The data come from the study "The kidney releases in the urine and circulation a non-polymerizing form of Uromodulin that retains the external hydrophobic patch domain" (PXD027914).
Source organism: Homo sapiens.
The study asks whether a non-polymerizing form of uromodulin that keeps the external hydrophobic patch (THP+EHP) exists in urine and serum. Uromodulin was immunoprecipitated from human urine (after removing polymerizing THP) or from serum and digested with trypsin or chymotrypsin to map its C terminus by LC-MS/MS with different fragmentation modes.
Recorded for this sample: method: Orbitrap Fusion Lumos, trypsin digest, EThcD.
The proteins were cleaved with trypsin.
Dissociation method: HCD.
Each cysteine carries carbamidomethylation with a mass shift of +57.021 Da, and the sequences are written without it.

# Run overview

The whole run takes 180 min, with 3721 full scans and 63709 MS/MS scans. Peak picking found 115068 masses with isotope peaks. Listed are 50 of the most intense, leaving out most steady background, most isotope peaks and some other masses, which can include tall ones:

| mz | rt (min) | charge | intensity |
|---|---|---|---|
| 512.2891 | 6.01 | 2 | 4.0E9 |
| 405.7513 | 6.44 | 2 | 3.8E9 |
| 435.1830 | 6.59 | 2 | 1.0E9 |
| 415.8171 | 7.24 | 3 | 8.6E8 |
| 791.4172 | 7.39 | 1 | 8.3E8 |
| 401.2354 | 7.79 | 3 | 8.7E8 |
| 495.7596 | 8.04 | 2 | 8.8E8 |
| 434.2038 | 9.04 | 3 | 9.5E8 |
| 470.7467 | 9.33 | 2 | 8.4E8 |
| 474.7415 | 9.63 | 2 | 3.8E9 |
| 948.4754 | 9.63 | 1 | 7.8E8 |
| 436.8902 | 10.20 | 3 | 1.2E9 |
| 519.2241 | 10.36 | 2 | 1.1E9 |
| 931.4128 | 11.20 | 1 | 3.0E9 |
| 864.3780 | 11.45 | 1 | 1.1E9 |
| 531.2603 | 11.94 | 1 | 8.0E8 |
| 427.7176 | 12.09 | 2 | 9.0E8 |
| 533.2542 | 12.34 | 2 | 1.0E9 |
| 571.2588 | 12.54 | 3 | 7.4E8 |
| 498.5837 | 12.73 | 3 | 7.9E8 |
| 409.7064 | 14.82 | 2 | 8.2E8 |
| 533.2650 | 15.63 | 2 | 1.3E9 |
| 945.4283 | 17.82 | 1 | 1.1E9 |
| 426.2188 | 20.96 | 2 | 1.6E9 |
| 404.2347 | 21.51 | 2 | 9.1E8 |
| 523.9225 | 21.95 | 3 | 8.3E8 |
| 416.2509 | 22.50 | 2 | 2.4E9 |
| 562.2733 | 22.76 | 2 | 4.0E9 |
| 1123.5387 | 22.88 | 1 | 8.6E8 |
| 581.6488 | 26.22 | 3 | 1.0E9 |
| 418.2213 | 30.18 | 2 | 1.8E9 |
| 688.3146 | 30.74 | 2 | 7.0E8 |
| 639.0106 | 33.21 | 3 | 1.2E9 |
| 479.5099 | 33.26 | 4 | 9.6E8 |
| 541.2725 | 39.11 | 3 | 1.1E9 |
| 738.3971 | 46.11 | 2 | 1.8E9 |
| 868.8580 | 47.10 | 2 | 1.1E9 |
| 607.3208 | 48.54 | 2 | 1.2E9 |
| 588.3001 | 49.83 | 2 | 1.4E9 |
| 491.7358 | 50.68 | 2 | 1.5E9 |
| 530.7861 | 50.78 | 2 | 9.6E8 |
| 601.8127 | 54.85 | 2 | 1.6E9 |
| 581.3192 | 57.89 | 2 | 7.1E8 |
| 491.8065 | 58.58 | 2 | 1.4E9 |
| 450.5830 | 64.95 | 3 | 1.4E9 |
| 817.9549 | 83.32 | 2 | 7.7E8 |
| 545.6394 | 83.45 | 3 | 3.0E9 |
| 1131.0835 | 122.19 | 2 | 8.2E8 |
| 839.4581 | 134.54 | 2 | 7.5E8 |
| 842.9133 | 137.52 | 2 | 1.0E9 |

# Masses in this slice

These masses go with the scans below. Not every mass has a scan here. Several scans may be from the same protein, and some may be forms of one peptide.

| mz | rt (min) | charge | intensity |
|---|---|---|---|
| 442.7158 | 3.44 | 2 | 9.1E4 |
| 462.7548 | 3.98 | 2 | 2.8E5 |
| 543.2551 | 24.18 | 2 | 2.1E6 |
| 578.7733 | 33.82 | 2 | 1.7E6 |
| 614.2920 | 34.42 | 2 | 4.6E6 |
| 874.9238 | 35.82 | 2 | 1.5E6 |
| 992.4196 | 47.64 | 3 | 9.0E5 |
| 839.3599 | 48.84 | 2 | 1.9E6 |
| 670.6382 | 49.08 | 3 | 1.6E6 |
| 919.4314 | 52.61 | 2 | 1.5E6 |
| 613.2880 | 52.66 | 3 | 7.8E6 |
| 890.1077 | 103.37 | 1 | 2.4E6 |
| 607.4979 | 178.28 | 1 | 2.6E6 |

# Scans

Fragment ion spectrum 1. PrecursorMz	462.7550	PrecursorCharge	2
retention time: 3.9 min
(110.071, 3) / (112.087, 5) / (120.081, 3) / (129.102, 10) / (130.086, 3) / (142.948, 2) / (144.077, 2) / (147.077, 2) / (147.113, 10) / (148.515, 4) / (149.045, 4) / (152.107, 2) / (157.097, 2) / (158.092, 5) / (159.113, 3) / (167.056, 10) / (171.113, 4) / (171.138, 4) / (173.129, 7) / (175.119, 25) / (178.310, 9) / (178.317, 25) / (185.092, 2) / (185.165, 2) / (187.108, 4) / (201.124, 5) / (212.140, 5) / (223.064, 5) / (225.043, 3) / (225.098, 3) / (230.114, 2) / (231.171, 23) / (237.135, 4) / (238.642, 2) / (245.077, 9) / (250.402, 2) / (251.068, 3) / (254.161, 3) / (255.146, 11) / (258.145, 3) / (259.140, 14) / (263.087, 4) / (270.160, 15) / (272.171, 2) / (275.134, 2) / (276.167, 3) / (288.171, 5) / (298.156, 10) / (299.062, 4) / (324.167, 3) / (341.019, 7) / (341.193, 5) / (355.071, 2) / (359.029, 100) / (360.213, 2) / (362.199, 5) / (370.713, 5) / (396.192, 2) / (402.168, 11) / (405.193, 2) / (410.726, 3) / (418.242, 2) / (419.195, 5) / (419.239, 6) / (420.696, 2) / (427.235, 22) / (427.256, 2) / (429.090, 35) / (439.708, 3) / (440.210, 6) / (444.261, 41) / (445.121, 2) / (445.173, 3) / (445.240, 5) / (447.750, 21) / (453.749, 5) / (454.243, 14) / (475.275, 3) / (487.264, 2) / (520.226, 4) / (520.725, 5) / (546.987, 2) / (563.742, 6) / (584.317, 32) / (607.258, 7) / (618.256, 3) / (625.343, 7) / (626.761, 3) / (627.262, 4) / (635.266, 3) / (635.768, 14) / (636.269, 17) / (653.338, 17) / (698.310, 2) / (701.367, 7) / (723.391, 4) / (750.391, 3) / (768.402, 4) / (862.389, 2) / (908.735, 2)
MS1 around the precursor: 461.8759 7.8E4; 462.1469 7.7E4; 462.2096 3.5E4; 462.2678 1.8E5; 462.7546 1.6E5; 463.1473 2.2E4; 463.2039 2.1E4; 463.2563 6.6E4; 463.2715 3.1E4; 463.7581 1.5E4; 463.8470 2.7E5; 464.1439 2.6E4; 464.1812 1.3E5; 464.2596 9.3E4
Fragment annotation: y(1) = 175.119 | y(2) = 272.171 | y(5) = 487.264 | y(6) = 584.317 | y(7)(2+) = 370.713 | y(8)(2+) = 419.239 | b(2) = 185.092 | b(3) = 341.193 | b(7) = 653.338 | b(8) = 750.391 | y(1)-NH3 = 158.092 | y(2)-H2O = 254.161 | y(2)-NH3 = 255.146 | y(7)-NH3 = 723.391 | y(7)-NH3(2+) = 362.199 | y(8)-NH3(2+) = 410.726 | b(3)-NH3 = 324.167 | a(2) = 157.097 | a(7) = 625.343 | parent-H2O(2+) = 453.749 | parent-NH3(2+) = 454.243 | Imm-R-NH3 = 112.087
Possible sequences:
1. SPRPSGAPR | very strong, 99%
From: Ephrin type-A receptor 1 (EPHA1, P21709)

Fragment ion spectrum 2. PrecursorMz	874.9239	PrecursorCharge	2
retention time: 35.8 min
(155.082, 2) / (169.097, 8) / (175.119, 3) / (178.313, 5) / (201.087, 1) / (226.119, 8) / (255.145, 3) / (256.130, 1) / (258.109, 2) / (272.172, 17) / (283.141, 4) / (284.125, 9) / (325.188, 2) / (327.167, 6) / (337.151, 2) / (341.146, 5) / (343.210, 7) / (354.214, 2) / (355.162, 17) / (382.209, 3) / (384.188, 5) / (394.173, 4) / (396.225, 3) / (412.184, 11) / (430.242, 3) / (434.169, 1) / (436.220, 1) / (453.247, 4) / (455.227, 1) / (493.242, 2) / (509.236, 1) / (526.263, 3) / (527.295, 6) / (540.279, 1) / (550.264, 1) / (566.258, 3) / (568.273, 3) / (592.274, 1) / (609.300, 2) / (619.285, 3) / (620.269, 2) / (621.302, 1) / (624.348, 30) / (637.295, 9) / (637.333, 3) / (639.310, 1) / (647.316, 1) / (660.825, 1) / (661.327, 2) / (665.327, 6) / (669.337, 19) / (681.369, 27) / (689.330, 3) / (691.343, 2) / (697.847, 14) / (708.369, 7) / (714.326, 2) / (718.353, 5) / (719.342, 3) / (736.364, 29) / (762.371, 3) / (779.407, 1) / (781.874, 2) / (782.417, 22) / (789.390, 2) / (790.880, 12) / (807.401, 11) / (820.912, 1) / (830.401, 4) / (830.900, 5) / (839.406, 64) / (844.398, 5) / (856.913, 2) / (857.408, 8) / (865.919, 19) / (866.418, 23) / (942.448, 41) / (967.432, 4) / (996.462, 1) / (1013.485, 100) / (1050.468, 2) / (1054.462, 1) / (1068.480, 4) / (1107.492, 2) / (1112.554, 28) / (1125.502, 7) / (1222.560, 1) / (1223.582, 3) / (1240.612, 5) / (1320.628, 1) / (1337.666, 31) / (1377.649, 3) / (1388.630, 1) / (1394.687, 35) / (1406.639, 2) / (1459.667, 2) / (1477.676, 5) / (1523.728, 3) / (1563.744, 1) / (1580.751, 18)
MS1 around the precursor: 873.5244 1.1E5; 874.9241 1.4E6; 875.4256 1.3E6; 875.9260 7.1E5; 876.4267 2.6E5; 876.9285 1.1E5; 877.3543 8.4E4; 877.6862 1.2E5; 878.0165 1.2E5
Fragment annotation: y(1) = 175.119 | y(2) = 272.172 | y(3) = 343.210 | y(4) = 430.242 | y(5) = 527.295 | y(6) = 624.348 | y(7) = 681.369 | y(8) = 782.417 | y(9) = 942.448 | y(10) = 1013.485 | y(11) = 1112.554 | y(12) = 1240.612 | y(13) = 1337.666 | y(13)(2+) = 669.337 | y(14) = 1394.687 | y(14)(2+) = 697.847 | y(15) = 1523.728 | y(15)(2+) = 762.371 | y(16) = 1580.751 | y(16)(2+) = 790.880 | y(17)(2+) = 839.406 | b(2) = 169.097 | b(3) = 226.119 | b(4) = 355.162 | b(5) = 412.184 | b(6) = 509.236 | b(7) = 637.295 | b(8) = 736.364 | b(9) = 807.401 | b(10) = 967.432 | b(11) = 1068.480 | b(12) = 1125.502 | b(13) = 1222.560 | b(15) = 1406.639 | b(16) = 1477.676 | y(2)-NH3 = 255.145 | y(10)-NH3 = 996.462 | y(12)-NH3 = 1223.582 | y(13)-NH3 = 1320.628 | y(13)-NH3(2+) = 660.825 | y(14)-NH3 = 1377.649 | y(14)-NH3(2+) = 689.330 | y(16)-H2O(2+) = 781.874 | y(17)-H2O(2+) = 830.401 | y(17)-NH3(2+) = 830.900 | b(4)-H2O = 337.151 | b(5)-H2O = 394.173 | b(7)-H2O = 619.285 | b(7)-NH3 = 620.269 | b(8)-H2O = 718.353 | b(8)-NH3 = 719.342 | b(9)-H2O = 789.390 | b(11)-H2O = 1050.468 | b(12)-H2O = 1107.492 | b(15)-H2O = 1388.630 | b(16)-H2O = 1459.667 | a(4) = 327.167 | a(5) = 384.188 | a(7) = 609.300 | a(8) = 708.369 | a(9) = 779.407 | parent-H2O(2+) = 865.919 | parent-NH3(2+) = 866.418 | PG internal = 155.082 | TGP internal = 256.130 | GPQ internal = 283.141 | PGE internal = 284.125 | PQV internal = 325.188 | PGEG internal = 341.146 | GPQV internal = 382.209 | PQVA internal = 396.225 | PGEGPQ internal = 566.258 | y(13)-NH3(2+) iso1 = 661.327
Possible sequences:
1. APGEGPQVACTGPPSAPR | very strong, 99%
From: Ephrin type-A receptor 1 (EPHA1, P21709)

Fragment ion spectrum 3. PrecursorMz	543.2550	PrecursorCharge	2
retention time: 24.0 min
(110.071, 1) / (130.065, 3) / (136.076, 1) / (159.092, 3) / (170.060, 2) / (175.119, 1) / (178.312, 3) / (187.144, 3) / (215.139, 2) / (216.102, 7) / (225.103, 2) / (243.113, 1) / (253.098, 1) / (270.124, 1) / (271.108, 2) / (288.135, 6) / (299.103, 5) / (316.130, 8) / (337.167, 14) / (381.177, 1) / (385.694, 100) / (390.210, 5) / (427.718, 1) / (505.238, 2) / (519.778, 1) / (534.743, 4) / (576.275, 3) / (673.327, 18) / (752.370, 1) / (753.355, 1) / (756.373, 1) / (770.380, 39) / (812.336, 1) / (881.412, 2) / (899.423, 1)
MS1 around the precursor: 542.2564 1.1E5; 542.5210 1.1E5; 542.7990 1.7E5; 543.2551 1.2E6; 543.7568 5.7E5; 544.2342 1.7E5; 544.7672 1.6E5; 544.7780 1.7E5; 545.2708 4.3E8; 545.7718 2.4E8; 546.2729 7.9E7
Fragment annotation: y(1) = 175.119 | y(4) = 390.210 | y(5) = 505.238 | y(6) = 576.275 | y(7) = 673.327 | y(7)(2+) = 337.167 | y(8) = 770.380 | y(8)(2+) = 385.694 | y(9) = 899.423 | b(2) = 316.130 | y(8)-H2O = 752.370 | y(8)-NH3 = 753.355 | y(9)-H2O = 881.412 | a(2) = 288.135 | parent-NH3(2+) = 534.743 | PPAD internal = 381.177 | Imm-W = 159.092
Possible sequences:
1. WEPPADTGGR | very strong, 99%
From: Ephrin type-A receptor 1 (EPHA1, P21709)

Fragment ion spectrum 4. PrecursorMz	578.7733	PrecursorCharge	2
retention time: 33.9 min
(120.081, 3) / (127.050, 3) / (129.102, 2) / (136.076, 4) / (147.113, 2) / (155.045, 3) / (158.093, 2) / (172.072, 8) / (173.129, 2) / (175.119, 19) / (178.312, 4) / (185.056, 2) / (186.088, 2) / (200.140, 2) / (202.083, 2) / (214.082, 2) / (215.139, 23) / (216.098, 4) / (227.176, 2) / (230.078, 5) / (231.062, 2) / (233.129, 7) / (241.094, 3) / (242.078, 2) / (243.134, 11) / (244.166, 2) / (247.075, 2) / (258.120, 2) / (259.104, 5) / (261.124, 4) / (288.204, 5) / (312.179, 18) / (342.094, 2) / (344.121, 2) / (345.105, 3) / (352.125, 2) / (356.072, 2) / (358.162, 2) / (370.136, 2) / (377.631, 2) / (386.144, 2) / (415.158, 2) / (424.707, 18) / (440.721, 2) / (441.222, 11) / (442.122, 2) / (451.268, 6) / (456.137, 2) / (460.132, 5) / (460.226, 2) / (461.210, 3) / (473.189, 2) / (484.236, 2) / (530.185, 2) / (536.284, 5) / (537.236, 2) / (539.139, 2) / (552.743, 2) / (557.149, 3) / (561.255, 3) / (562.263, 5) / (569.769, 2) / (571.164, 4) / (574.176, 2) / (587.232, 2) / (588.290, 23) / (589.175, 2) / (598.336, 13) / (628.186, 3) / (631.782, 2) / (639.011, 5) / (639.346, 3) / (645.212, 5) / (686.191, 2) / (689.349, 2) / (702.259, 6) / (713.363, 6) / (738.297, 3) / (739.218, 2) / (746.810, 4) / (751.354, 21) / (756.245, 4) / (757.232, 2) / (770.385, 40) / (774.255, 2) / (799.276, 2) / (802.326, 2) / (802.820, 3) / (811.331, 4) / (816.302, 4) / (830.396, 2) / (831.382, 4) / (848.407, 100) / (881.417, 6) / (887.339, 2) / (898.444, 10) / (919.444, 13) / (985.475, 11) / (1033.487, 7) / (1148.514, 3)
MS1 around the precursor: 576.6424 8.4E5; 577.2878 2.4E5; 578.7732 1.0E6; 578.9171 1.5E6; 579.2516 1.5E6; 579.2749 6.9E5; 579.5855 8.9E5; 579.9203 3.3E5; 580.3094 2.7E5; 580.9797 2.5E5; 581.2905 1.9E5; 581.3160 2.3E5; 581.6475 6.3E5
Fragment annotation: y(1) = 175.119 | y(2) = 288.204 | y(3) = 451.268 | y(4) = 598.336 | y(5) = 713.363 | y(6) = 770.385 | y(7) = 898.444 | y(8) = 985.475 | b(2) = 172.072 | b(3) = 259.104 | y(1)-NH3 = 158.093 | y(7)-NH3 = 881.417 | y(7)-H2O(2+) = 440.721 | y(8)-H2O(2+) = 484.236 | b(2)-NH3 = 155.045 | b(3)-H2O = 241.094 | b(3)-NH3 = 242.078 | b(4)-NH3 = 370.136 | parent-H2O(2+) = 569.769 | Imm-F = 120.081 | Imm-Y = 136.076
Possible sequences:
1. GNSQGDFYIR | very strong, 99%
From: EGF-containing fibulin-like extracellular matrix protein 2 (EFEMP2, O95967)

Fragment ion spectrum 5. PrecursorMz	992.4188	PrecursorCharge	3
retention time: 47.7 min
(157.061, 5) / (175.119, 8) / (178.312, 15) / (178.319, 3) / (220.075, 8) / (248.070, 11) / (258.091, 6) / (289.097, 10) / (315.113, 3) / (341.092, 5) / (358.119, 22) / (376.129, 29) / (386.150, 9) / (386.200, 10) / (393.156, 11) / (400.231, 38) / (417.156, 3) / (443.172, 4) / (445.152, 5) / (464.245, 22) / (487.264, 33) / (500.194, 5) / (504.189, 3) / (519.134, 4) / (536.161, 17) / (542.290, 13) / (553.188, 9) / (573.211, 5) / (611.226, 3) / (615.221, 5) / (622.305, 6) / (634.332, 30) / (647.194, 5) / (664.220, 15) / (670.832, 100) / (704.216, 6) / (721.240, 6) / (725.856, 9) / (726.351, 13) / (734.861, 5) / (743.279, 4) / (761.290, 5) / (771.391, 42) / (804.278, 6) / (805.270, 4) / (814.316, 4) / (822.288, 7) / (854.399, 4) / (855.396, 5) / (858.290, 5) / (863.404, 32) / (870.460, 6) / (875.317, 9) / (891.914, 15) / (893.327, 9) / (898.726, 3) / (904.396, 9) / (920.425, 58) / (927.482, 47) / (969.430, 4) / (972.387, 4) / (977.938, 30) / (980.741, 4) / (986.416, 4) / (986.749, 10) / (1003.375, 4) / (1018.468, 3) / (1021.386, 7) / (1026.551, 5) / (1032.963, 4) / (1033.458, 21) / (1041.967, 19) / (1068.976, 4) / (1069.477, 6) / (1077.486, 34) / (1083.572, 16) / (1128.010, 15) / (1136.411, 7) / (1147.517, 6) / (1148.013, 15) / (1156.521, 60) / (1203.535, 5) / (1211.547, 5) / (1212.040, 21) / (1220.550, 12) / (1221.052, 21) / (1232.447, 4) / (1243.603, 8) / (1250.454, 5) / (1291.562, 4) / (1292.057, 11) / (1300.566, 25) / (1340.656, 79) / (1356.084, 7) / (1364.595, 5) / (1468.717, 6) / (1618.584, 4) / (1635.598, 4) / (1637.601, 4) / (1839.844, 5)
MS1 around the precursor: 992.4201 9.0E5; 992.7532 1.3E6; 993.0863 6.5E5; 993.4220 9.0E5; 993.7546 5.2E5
Fragment annotation: y(1) = 175.119 | y(4) = 400.231 | y(5) = 487.264 | y(6) = 634.332 | y(7) = 771.391 | y(7)(2+) = 386.200 | y(8) = 870.460 | y(9) = 927.482 | y(9)(2+) = 464.245 | y(10) = 1026.551 | y(11) = 1083.572 | y(11)(2+) = 542.290 | y(12) = 1243.603 | y(12)(2+) = 622.305 | y(13) = 1340.656 | y(13)(2+) = 670.832 | y(14) = 1468.717 | y(14)(2+) = 734.861 | y(16)(2+) = 863.404 | y(17)(2+) = 891.914 | y(18) = 1839.844 | y(18)(2+) = 920.425 | y(19)(2+) = 977.938 | y(20)(2+) = 1041.967 | y(21)(2+) = 1077.486 | y(22)(2+) = 1128.010 | y(23)(2+) = 1156.521 | y(24)(2+) = 1220.550 | y(25)(2+) = 1300.566 | y(26)(2+) = 1364.595 | b(2) = 248.070 | b(3) = 376.129 | b(4) = 536.161 | b(5) = 664.220 | b(6) = 721.240 | b(7) = 822.288 | b(8) = 893.327 | b(9) = 1021.386 | b(10) = 1136.411 | b(12) = 1250.454 | b(15) = 1635.598 | y(14)-H2O(2+) = 725.856 | y(14)-NH3(2+) = 726.351 | y(16)-H2O(2+) = 854.399 | y(19)-NH3(2+) = 969.430 | y(20)-H2O(2+) = 1032.963 | y(20)-NH3(2+) = 1033.458 | y(21)-NH3(2+) = 1068.976 | y(23)-H2O(2+) = 1147.517 | y(23)-NH3(2+) = 1148.013 | y(24)-H2O(2+) = 1211.547 | y(24)-NH3(2+) = 1212.040 | y(25)-H2O(2+) = 1291.562 | y(25)-NH3(2+) = 1292.057 | y(26)-NH3(2+) = 1356.084 | b(3)-H2O = 358.119 | b(4)-NH3 = 519.134 | b(5)-NH3 = 647.194 | b(6)-NH3 = 704.216 | b(7)-H2O = 804.278 | b(7)-NH3 = 805.270 | b(8)-H2O = 875.317 | b(9)-H2O = 1003.375 | b(12)-H2O = 1232.447 | b(15)-NH3 = 1618.584 | a(2) = 220.075 | parent-H2O(3+) = 986.416 | parent-NH3(3+) = 986.749 | PC internal = 258.091 | QC internal = 289.097 | GPC internal = 315.113 | PCQ internal = 386.150 | QCQ internal = 417.156 | GPCQ internal = 443.172 | SQCQ internal = 504.189 | y(21)-NH3(2+) iso1 = 1069.477 | y(24)(2+) iso1 = 1221.052
Possible sequences:
1. CSQCQGTAQDGGPCQPCGVGVHFSPGAR | very strong, 99%
From: Ephrin type-A receptor 1 (EPHA1, P21709)

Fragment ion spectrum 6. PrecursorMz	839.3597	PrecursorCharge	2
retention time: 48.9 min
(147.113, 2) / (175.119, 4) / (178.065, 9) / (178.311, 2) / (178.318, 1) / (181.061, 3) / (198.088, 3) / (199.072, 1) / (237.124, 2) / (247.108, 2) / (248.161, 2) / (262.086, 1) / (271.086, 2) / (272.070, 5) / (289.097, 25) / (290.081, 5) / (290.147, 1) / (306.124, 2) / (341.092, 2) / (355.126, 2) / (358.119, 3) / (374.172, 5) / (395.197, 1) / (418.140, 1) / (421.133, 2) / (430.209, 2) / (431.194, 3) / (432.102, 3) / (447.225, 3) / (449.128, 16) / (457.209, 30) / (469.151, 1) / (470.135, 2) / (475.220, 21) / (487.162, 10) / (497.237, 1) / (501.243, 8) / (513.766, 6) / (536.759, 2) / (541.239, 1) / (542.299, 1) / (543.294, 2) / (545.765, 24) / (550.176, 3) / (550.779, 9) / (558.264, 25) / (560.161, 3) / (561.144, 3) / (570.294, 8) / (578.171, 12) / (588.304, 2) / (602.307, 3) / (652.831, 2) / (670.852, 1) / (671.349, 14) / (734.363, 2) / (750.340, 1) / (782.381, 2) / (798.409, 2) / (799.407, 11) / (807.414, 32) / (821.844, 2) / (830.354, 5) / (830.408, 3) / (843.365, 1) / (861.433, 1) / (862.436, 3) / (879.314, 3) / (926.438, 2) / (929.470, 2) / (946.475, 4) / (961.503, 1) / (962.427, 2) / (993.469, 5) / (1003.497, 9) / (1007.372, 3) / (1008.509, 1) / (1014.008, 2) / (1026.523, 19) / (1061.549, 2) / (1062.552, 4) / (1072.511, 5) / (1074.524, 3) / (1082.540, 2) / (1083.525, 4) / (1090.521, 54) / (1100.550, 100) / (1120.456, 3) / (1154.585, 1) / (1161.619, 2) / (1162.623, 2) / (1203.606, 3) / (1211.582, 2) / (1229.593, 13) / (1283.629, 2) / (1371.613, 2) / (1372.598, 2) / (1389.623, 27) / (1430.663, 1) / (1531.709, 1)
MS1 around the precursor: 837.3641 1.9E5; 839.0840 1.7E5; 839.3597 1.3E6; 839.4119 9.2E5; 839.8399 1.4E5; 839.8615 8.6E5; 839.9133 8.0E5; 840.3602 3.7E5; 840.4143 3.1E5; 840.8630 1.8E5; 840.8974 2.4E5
Fragment annotation: y(1) = 175.119 | y(2) = 290.147 | y(4) = 501.243 | y(5) = 558.264 | y(6) = 671.349 | y(7) = 799.407 | y(8) = 946.475 | y(9) = 1003.497 | y(10) = 1100.550 | y(10)(2+) = 550.779 | y(11) = 1229.593 | y(12) = 1389.623 | b(2) = 289.097 | b(3) = 449.128 | b(4) = 578.171 | b(7) = 879.314 | b(8) = 1007.372 | b(9) = 1120.456 | y(5)-NH3 = 541.239 | y(7)-NH3 = 782.381 | y(10)-NH3 = 1083.525 | y(11)-H2O = 1211.582 | y(12)-H2O = 1371.613 | y(12)-NH3 = 1372.598 | y(13)-H2O(2+) = 750.340 | b(2)-H2O = 271.086 | b(2)-NH3 = 272.070 | b(3)-NH3 = 432.102 | b(4)-H2O = 560.161 | b(4)-NH3 = 561.144 | a(3) = 421.133 | a(4) = 550.176 | parent-H2O(2+) = 830.354 | CE-CO internal = 262.086 | CE internal = 290.081 | QCE internal = 418.140 | PGFQ internal = 430.209 | EPGF internal = 431.194 | PGFQL internal = 543.294
Possible sequences:
1. CQCEPGFQLGPNN(+0.98)R | strong, 95%
From: EGF-containing fibulin-like extracellular matrix protein 2 (EFEMP2, O95967)

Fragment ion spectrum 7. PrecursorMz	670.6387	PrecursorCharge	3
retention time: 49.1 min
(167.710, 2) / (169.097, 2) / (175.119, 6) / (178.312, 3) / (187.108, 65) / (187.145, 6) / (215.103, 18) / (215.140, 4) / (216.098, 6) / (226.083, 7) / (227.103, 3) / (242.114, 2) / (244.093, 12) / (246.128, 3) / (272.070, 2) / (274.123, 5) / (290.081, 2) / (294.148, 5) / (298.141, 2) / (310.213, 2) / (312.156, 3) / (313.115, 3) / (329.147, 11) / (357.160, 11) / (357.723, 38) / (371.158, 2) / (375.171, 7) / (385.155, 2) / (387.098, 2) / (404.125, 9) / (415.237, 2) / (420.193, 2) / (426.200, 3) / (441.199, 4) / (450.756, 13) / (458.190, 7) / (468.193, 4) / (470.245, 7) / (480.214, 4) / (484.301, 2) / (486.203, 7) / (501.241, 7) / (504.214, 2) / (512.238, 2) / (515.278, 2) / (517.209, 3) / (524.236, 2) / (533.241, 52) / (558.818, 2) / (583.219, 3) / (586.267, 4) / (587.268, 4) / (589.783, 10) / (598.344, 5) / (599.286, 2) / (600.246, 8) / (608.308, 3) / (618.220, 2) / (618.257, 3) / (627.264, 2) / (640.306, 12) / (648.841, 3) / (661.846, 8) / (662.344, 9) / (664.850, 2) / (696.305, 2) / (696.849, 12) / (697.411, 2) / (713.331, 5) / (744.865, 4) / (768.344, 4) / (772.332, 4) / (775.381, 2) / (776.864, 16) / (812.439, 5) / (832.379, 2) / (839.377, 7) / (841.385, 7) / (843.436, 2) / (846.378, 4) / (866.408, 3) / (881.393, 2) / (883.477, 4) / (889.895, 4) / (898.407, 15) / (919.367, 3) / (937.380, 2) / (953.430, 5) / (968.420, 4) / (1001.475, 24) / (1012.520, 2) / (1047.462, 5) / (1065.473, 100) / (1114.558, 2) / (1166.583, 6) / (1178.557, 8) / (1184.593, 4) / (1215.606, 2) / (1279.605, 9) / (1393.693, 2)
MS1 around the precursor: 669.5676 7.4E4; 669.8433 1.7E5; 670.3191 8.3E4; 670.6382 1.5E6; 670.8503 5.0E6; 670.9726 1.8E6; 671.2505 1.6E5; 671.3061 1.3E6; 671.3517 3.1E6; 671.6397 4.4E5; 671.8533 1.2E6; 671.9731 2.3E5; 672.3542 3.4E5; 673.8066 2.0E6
Fragment annotation: y(2) = 294.148 | y(4) = 480.214 | y(5) = 608.308 | y(6) = 768.344 | y(7) = 839.377 | y(7)(2+) = 420.193 | y(8) = 968.420 | y(9) = 1065.473 | y(9)(2+) = 533.241 | y(10) = 1178.557 | y(10)(2+) = 589.783 | y(11) = 1279.605 | y(11)(2+) = 640.306 | y(12)(2+) = 696.849 | y(13)(2+) = 776.864 | y(14)(2+) = 841.385 | y(15)(2+) = 898.407 | b(2) = 215.103 | b(3) = 329.147 | b(4) = 458.190 | b(5) = 618.220 | y(7)-CH4SO = 775.381 | y(9)-CH4SO = 1001.475 | y(9)-H2O = 1047.462 | y(9)-CH4SO(2+) = 501.241 | y(9)-H2O(2+) = 524.236 | y(10)-CH4SO = 1114.558 | y(11)-CH4SO = 1215.606 | y(12)-CH4SO(2+) = 664.850 | y(13)-CH4SO(2+) = 744.865 | y(14)-H2O(2+) = 832.379 | y(15)-CH4SO(2+) = 866.408 | y(15)-NH3(2+) = 889.895 | a(2) = 187.108 | LT-CO internal = 187.145 | LT internal = 215.140 | NE-CO internal = 216.098 | NE-H2O internal = 226.083 | PE internal = 227.103 | NE internal = 244.093 | CL-CO internal = 246.128 | EC-H2O internal = 272.070 | CL internal = 274.123 | EC internal = 290.081 | PEA internal = 298.141 | CLT-H2O internal = 357.160 | CLT internal = 375.171 | NEC internal = 404.125 | ECLT internal = 504.214 | NECL internal = 517.209 | PEACK internal = 586.267
Possible sequences:
1. DVNECLTIPEACKGEM(+15.99)K | very strong, 99%
From: EGF-containing fibulin-like extracellular matrix protein 2 (EFEMP2, O95967)

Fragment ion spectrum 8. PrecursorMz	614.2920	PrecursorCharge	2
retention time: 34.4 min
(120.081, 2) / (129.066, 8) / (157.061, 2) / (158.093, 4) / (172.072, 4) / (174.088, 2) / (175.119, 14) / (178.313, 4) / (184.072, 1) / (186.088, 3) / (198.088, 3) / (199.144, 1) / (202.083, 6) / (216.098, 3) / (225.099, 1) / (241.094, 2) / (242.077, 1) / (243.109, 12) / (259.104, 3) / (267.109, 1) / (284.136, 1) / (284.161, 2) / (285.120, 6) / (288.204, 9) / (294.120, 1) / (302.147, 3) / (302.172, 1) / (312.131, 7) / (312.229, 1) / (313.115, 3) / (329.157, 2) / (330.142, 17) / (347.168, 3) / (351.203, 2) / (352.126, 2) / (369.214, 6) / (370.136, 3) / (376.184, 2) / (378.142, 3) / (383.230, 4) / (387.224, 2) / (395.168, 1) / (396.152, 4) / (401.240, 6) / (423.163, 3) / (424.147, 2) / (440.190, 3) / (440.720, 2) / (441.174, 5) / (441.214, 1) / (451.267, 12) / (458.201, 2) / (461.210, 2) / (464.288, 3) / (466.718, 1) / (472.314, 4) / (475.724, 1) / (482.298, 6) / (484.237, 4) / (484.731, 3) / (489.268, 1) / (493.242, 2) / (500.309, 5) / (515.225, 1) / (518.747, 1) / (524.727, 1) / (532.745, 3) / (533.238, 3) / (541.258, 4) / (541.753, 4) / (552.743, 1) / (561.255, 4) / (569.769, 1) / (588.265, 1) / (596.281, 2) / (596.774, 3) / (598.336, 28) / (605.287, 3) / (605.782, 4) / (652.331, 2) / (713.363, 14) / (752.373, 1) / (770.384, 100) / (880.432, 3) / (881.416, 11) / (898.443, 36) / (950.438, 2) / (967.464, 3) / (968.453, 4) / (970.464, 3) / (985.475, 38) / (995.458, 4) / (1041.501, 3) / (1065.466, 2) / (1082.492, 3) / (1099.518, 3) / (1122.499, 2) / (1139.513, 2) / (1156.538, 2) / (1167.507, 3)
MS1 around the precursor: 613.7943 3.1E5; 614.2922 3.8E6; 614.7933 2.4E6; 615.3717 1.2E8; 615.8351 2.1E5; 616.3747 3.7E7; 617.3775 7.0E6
Compared with scan 4, the neutral mass is about 71.04 Da heavier. Recurring here: scan 4's y(1), y(2), y(3), y(4), y(5), y(6), y(7) and y(8). Shifted by that mass: scan 4's b(2) to 243.109 (b(3) here), b(3) to 330.142 (b(4) here).
Fragment annotation: y(1) = 175.119 | y(2) = 288.204 | y(3) = 451.267 | y(4) = 598.336 | y(5) = 713.363 | y(6) = 770.384 | y(7) = 898.443 | y(8) = 985.475 | y(8)(2+) = 493.242 | y(9) = 1099.518 | y(10) = 1156.538 | b(2) = 129.066 | b(3) = 243.109 | b(4) = 330.142 | b(5) = 458.201 | b(6) = 515.225 | y(1)-NH3 = 158.093 | y(6)-H2O = 752.373 | y(7)-H2O = 880.432 | y(7)-NH3 = 881.416 | y(7)-H2O(2+) = 440.720 | y(7)-NH3(2+) = 441.214 | y(8)-H2O = 967.464 | y(8)-NH3 = 968.453 | y(8)-H2O(2+) = 484.237 | y(8)-NH3(2+) = 484.731 | y(9)-NH3 = 1082.492 | y(9)-H2O(2+) = 541.258 | y(9)-NH3(2+) = 541.753 | y(10)-NH3 = 1139.513 | y(10)-H2O(2+) = 569.769 | b(3)-H2O = 225.099 | b(4)-H2O = 312.131 | b(4)-NH3 = 313.115 | b(5)-H2O = 440.190 | b(5)-NH3 = 441.174 | a(4) = 302.147 | parent-H2O(2+) = 605.287 | parent-NH3(2+) = 605.782 | GN internal = 172.072 | NS-CO internal = 174.088 | NS-H2O internal = 184.072 | QG internal = 186.088 | SQ-H2O internal = 198.088 | NS internal = 202.083 | SQ internal = 216.098 | GNS-H2O internal = 241.094 | GNS internal = 259.104 | Imm-F = 120.081
Possible sequences:
1. AGNSQGDFYIR | very strong, 99%
From: EGF-containing fibulin-like extracellular matrix protein 2 (EFEMP2, O95967)

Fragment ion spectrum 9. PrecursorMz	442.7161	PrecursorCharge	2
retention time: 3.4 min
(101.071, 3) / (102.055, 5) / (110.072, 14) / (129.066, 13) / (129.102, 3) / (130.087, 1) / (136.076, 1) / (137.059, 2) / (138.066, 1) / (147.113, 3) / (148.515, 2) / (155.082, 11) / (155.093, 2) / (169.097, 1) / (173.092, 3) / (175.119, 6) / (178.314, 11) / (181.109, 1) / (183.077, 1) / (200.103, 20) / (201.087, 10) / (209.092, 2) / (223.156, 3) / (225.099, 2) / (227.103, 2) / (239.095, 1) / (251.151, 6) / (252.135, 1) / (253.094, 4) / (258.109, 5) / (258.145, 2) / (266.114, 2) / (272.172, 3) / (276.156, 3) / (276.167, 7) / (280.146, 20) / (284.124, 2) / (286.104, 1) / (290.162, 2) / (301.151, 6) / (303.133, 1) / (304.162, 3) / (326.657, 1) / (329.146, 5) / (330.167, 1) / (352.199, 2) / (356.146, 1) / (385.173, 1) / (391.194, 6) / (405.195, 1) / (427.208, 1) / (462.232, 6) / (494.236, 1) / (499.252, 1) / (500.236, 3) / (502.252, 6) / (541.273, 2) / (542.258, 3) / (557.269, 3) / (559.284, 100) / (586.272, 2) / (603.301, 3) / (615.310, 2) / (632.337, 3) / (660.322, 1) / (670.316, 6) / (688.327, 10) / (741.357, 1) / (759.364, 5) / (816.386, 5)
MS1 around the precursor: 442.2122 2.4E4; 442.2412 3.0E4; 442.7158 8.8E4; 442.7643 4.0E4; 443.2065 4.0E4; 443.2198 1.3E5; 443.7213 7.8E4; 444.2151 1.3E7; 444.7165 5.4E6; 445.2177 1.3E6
Fragment annotation: y(1) = 175.119 | y(2) = 276.167 | y(3) = 391.194 | y(5) = 632.337 | b(2) = 253.094 | b(4) = 494.236 | y(5)-NH3 = 615.310 | a(2) = 225.099 | Imm-Q = 101.071 | Imm-H = 110.072
Possible sequences:
1. DHQLDTR | strong, 90%
From: Probable bifunctional dTTP/UTP pyrophosphatase/methyltransferase protein (ASMTL, O95671)

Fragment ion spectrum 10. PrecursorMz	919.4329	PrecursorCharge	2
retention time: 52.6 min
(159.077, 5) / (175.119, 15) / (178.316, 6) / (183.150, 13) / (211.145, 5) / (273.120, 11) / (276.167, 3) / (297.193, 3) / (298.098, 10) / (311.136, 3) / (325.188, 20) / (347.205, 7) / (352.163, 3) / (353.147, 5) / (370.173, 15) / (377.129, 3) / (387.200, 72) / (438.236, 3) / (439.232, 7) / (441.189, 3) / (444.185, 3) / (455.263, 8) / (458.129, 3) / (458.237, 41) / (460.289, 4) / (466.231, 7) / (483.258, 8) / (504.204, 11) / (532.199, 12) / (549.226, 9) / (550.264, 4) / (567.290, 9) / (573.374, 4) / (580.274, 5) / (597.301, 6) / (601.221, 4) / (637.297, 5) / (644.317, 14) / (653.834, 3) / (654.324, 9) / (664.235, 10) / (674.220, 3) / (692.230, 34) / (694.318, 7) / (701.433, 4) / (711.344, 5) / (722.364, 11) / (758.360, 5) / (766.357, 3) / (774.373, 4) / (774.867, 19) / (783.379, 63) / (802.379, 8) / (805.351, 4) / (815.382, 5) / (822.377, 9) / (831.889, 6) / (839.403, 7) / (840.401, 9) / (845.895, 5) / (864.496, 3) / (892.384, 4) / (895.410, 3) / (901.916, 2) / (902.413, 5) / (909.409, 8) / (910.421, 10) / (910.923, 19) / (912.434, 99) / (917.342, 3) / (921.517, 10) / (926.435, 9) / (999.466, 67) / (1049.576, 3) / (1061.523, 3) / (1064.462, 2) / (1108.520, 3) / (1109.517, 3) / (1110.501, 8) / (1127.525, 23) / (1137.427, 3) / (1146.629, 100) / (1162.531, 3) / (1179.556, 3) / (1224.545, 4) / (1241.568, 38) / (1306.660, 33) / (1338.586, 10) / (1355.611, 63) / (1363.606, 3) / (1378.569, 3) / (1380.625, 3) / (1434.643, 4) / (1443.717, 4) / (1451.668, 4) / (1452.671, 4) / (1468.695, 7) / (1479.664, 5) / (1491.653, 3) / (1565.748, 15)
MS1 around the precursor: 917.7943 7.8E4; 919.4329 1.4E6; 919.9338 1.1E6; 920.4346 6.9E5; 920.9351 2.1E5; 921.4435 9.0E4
Fragment annotation: y(1) = 175.119 | y(2) = 276.167 | y(3) = 347.205 | y(4) = 460.289 | y(5) = 573.374 | y(6) = 701.433 | y(7) = 864.496 | y(8) = 921.517 | y(9) = 1049.576 | y(10) = 1146.629 | y(11) = 1306.660 | y(11)(2+) = 653.834 | y(12) = 1443.717 | y(12)(2+) = 722.364 | y(13)(2+) = 802.379 | y(14)(2+) = 845.895 | b(4) = 532.199 | b(5) = 692.230 | b(7) = 917.342 | b(9) = 1137.427 | b(11) = 1378.569 | b(12) = 1491.653 | b(3)-H2O = 377.129 | b(5)-H2O = 674.220 | a(4) = 504.204 | a(5) = 664.235 | parent-H2O(2+) = 910.421 | parent-NH3(2+) = 910.923 | CHC internal = 458.129
Possible sequences:
1. FSCHCPQGYQLLATR | strong, 90%
From: EGF-containing fibulin-like extracellular matrix protein 2 (EFEMP2, O95967)

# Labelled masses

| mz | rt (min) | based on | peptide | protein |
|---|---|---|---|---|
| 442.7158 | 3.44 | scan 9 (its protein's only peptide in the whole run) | DHQLDTR | ASMTL (rests on one peptide) |
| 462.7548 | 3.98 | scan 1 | SPRPSGAPR | EPHA1 |
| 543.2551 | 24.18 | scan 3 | WEPPADTGGR | EPHA1 |
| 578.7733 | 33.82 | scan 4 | GNSQGDFYIR | EFEMP2 |
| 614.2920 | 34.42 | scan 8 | AGNSQGDFYIR | EFEMP2 |
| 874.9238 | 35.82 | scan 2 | APGEGPQVACTGPPSAPR | EPHA1 |
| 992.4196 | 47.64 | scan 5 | CSQCQGTAQDGGPCQPCGVGVHFSPGAR | EPHA1 |
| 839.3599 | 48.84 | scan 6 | CQCEPGFQLGPNN(+0.98)R | EFEMP2 |
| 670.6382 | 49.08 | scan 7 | DVNECLTIPEACKGEM(+15.99)K | EFEMP2 |
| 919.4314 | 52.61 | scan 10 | FSCHCPQGYQLLATR | EFEMP2 |
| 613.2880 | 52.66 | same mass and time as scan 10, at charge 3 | FSCHCPQGYQLLATR | EFEMP2 |
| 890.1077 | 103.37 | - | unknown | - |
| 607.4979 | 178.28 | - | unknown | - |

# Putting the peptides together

- Scans 1, 2, 3 and 5: 4 peptides of Ephrin type-A receptor 1 (EPHA1, P21709). These scans cover residues 238-246, 320-337, 352-361 and 370-397 of its 976 residues.
- Scans 4, 6, 7, 8 and 10: 5 peptides of EGF-containing fibulin-like extracellular matrix protein 2 (EFEMP2, O95967). These scans cover residues 54-70, 186-199, 265-279 and 380-390 of its 443 residues.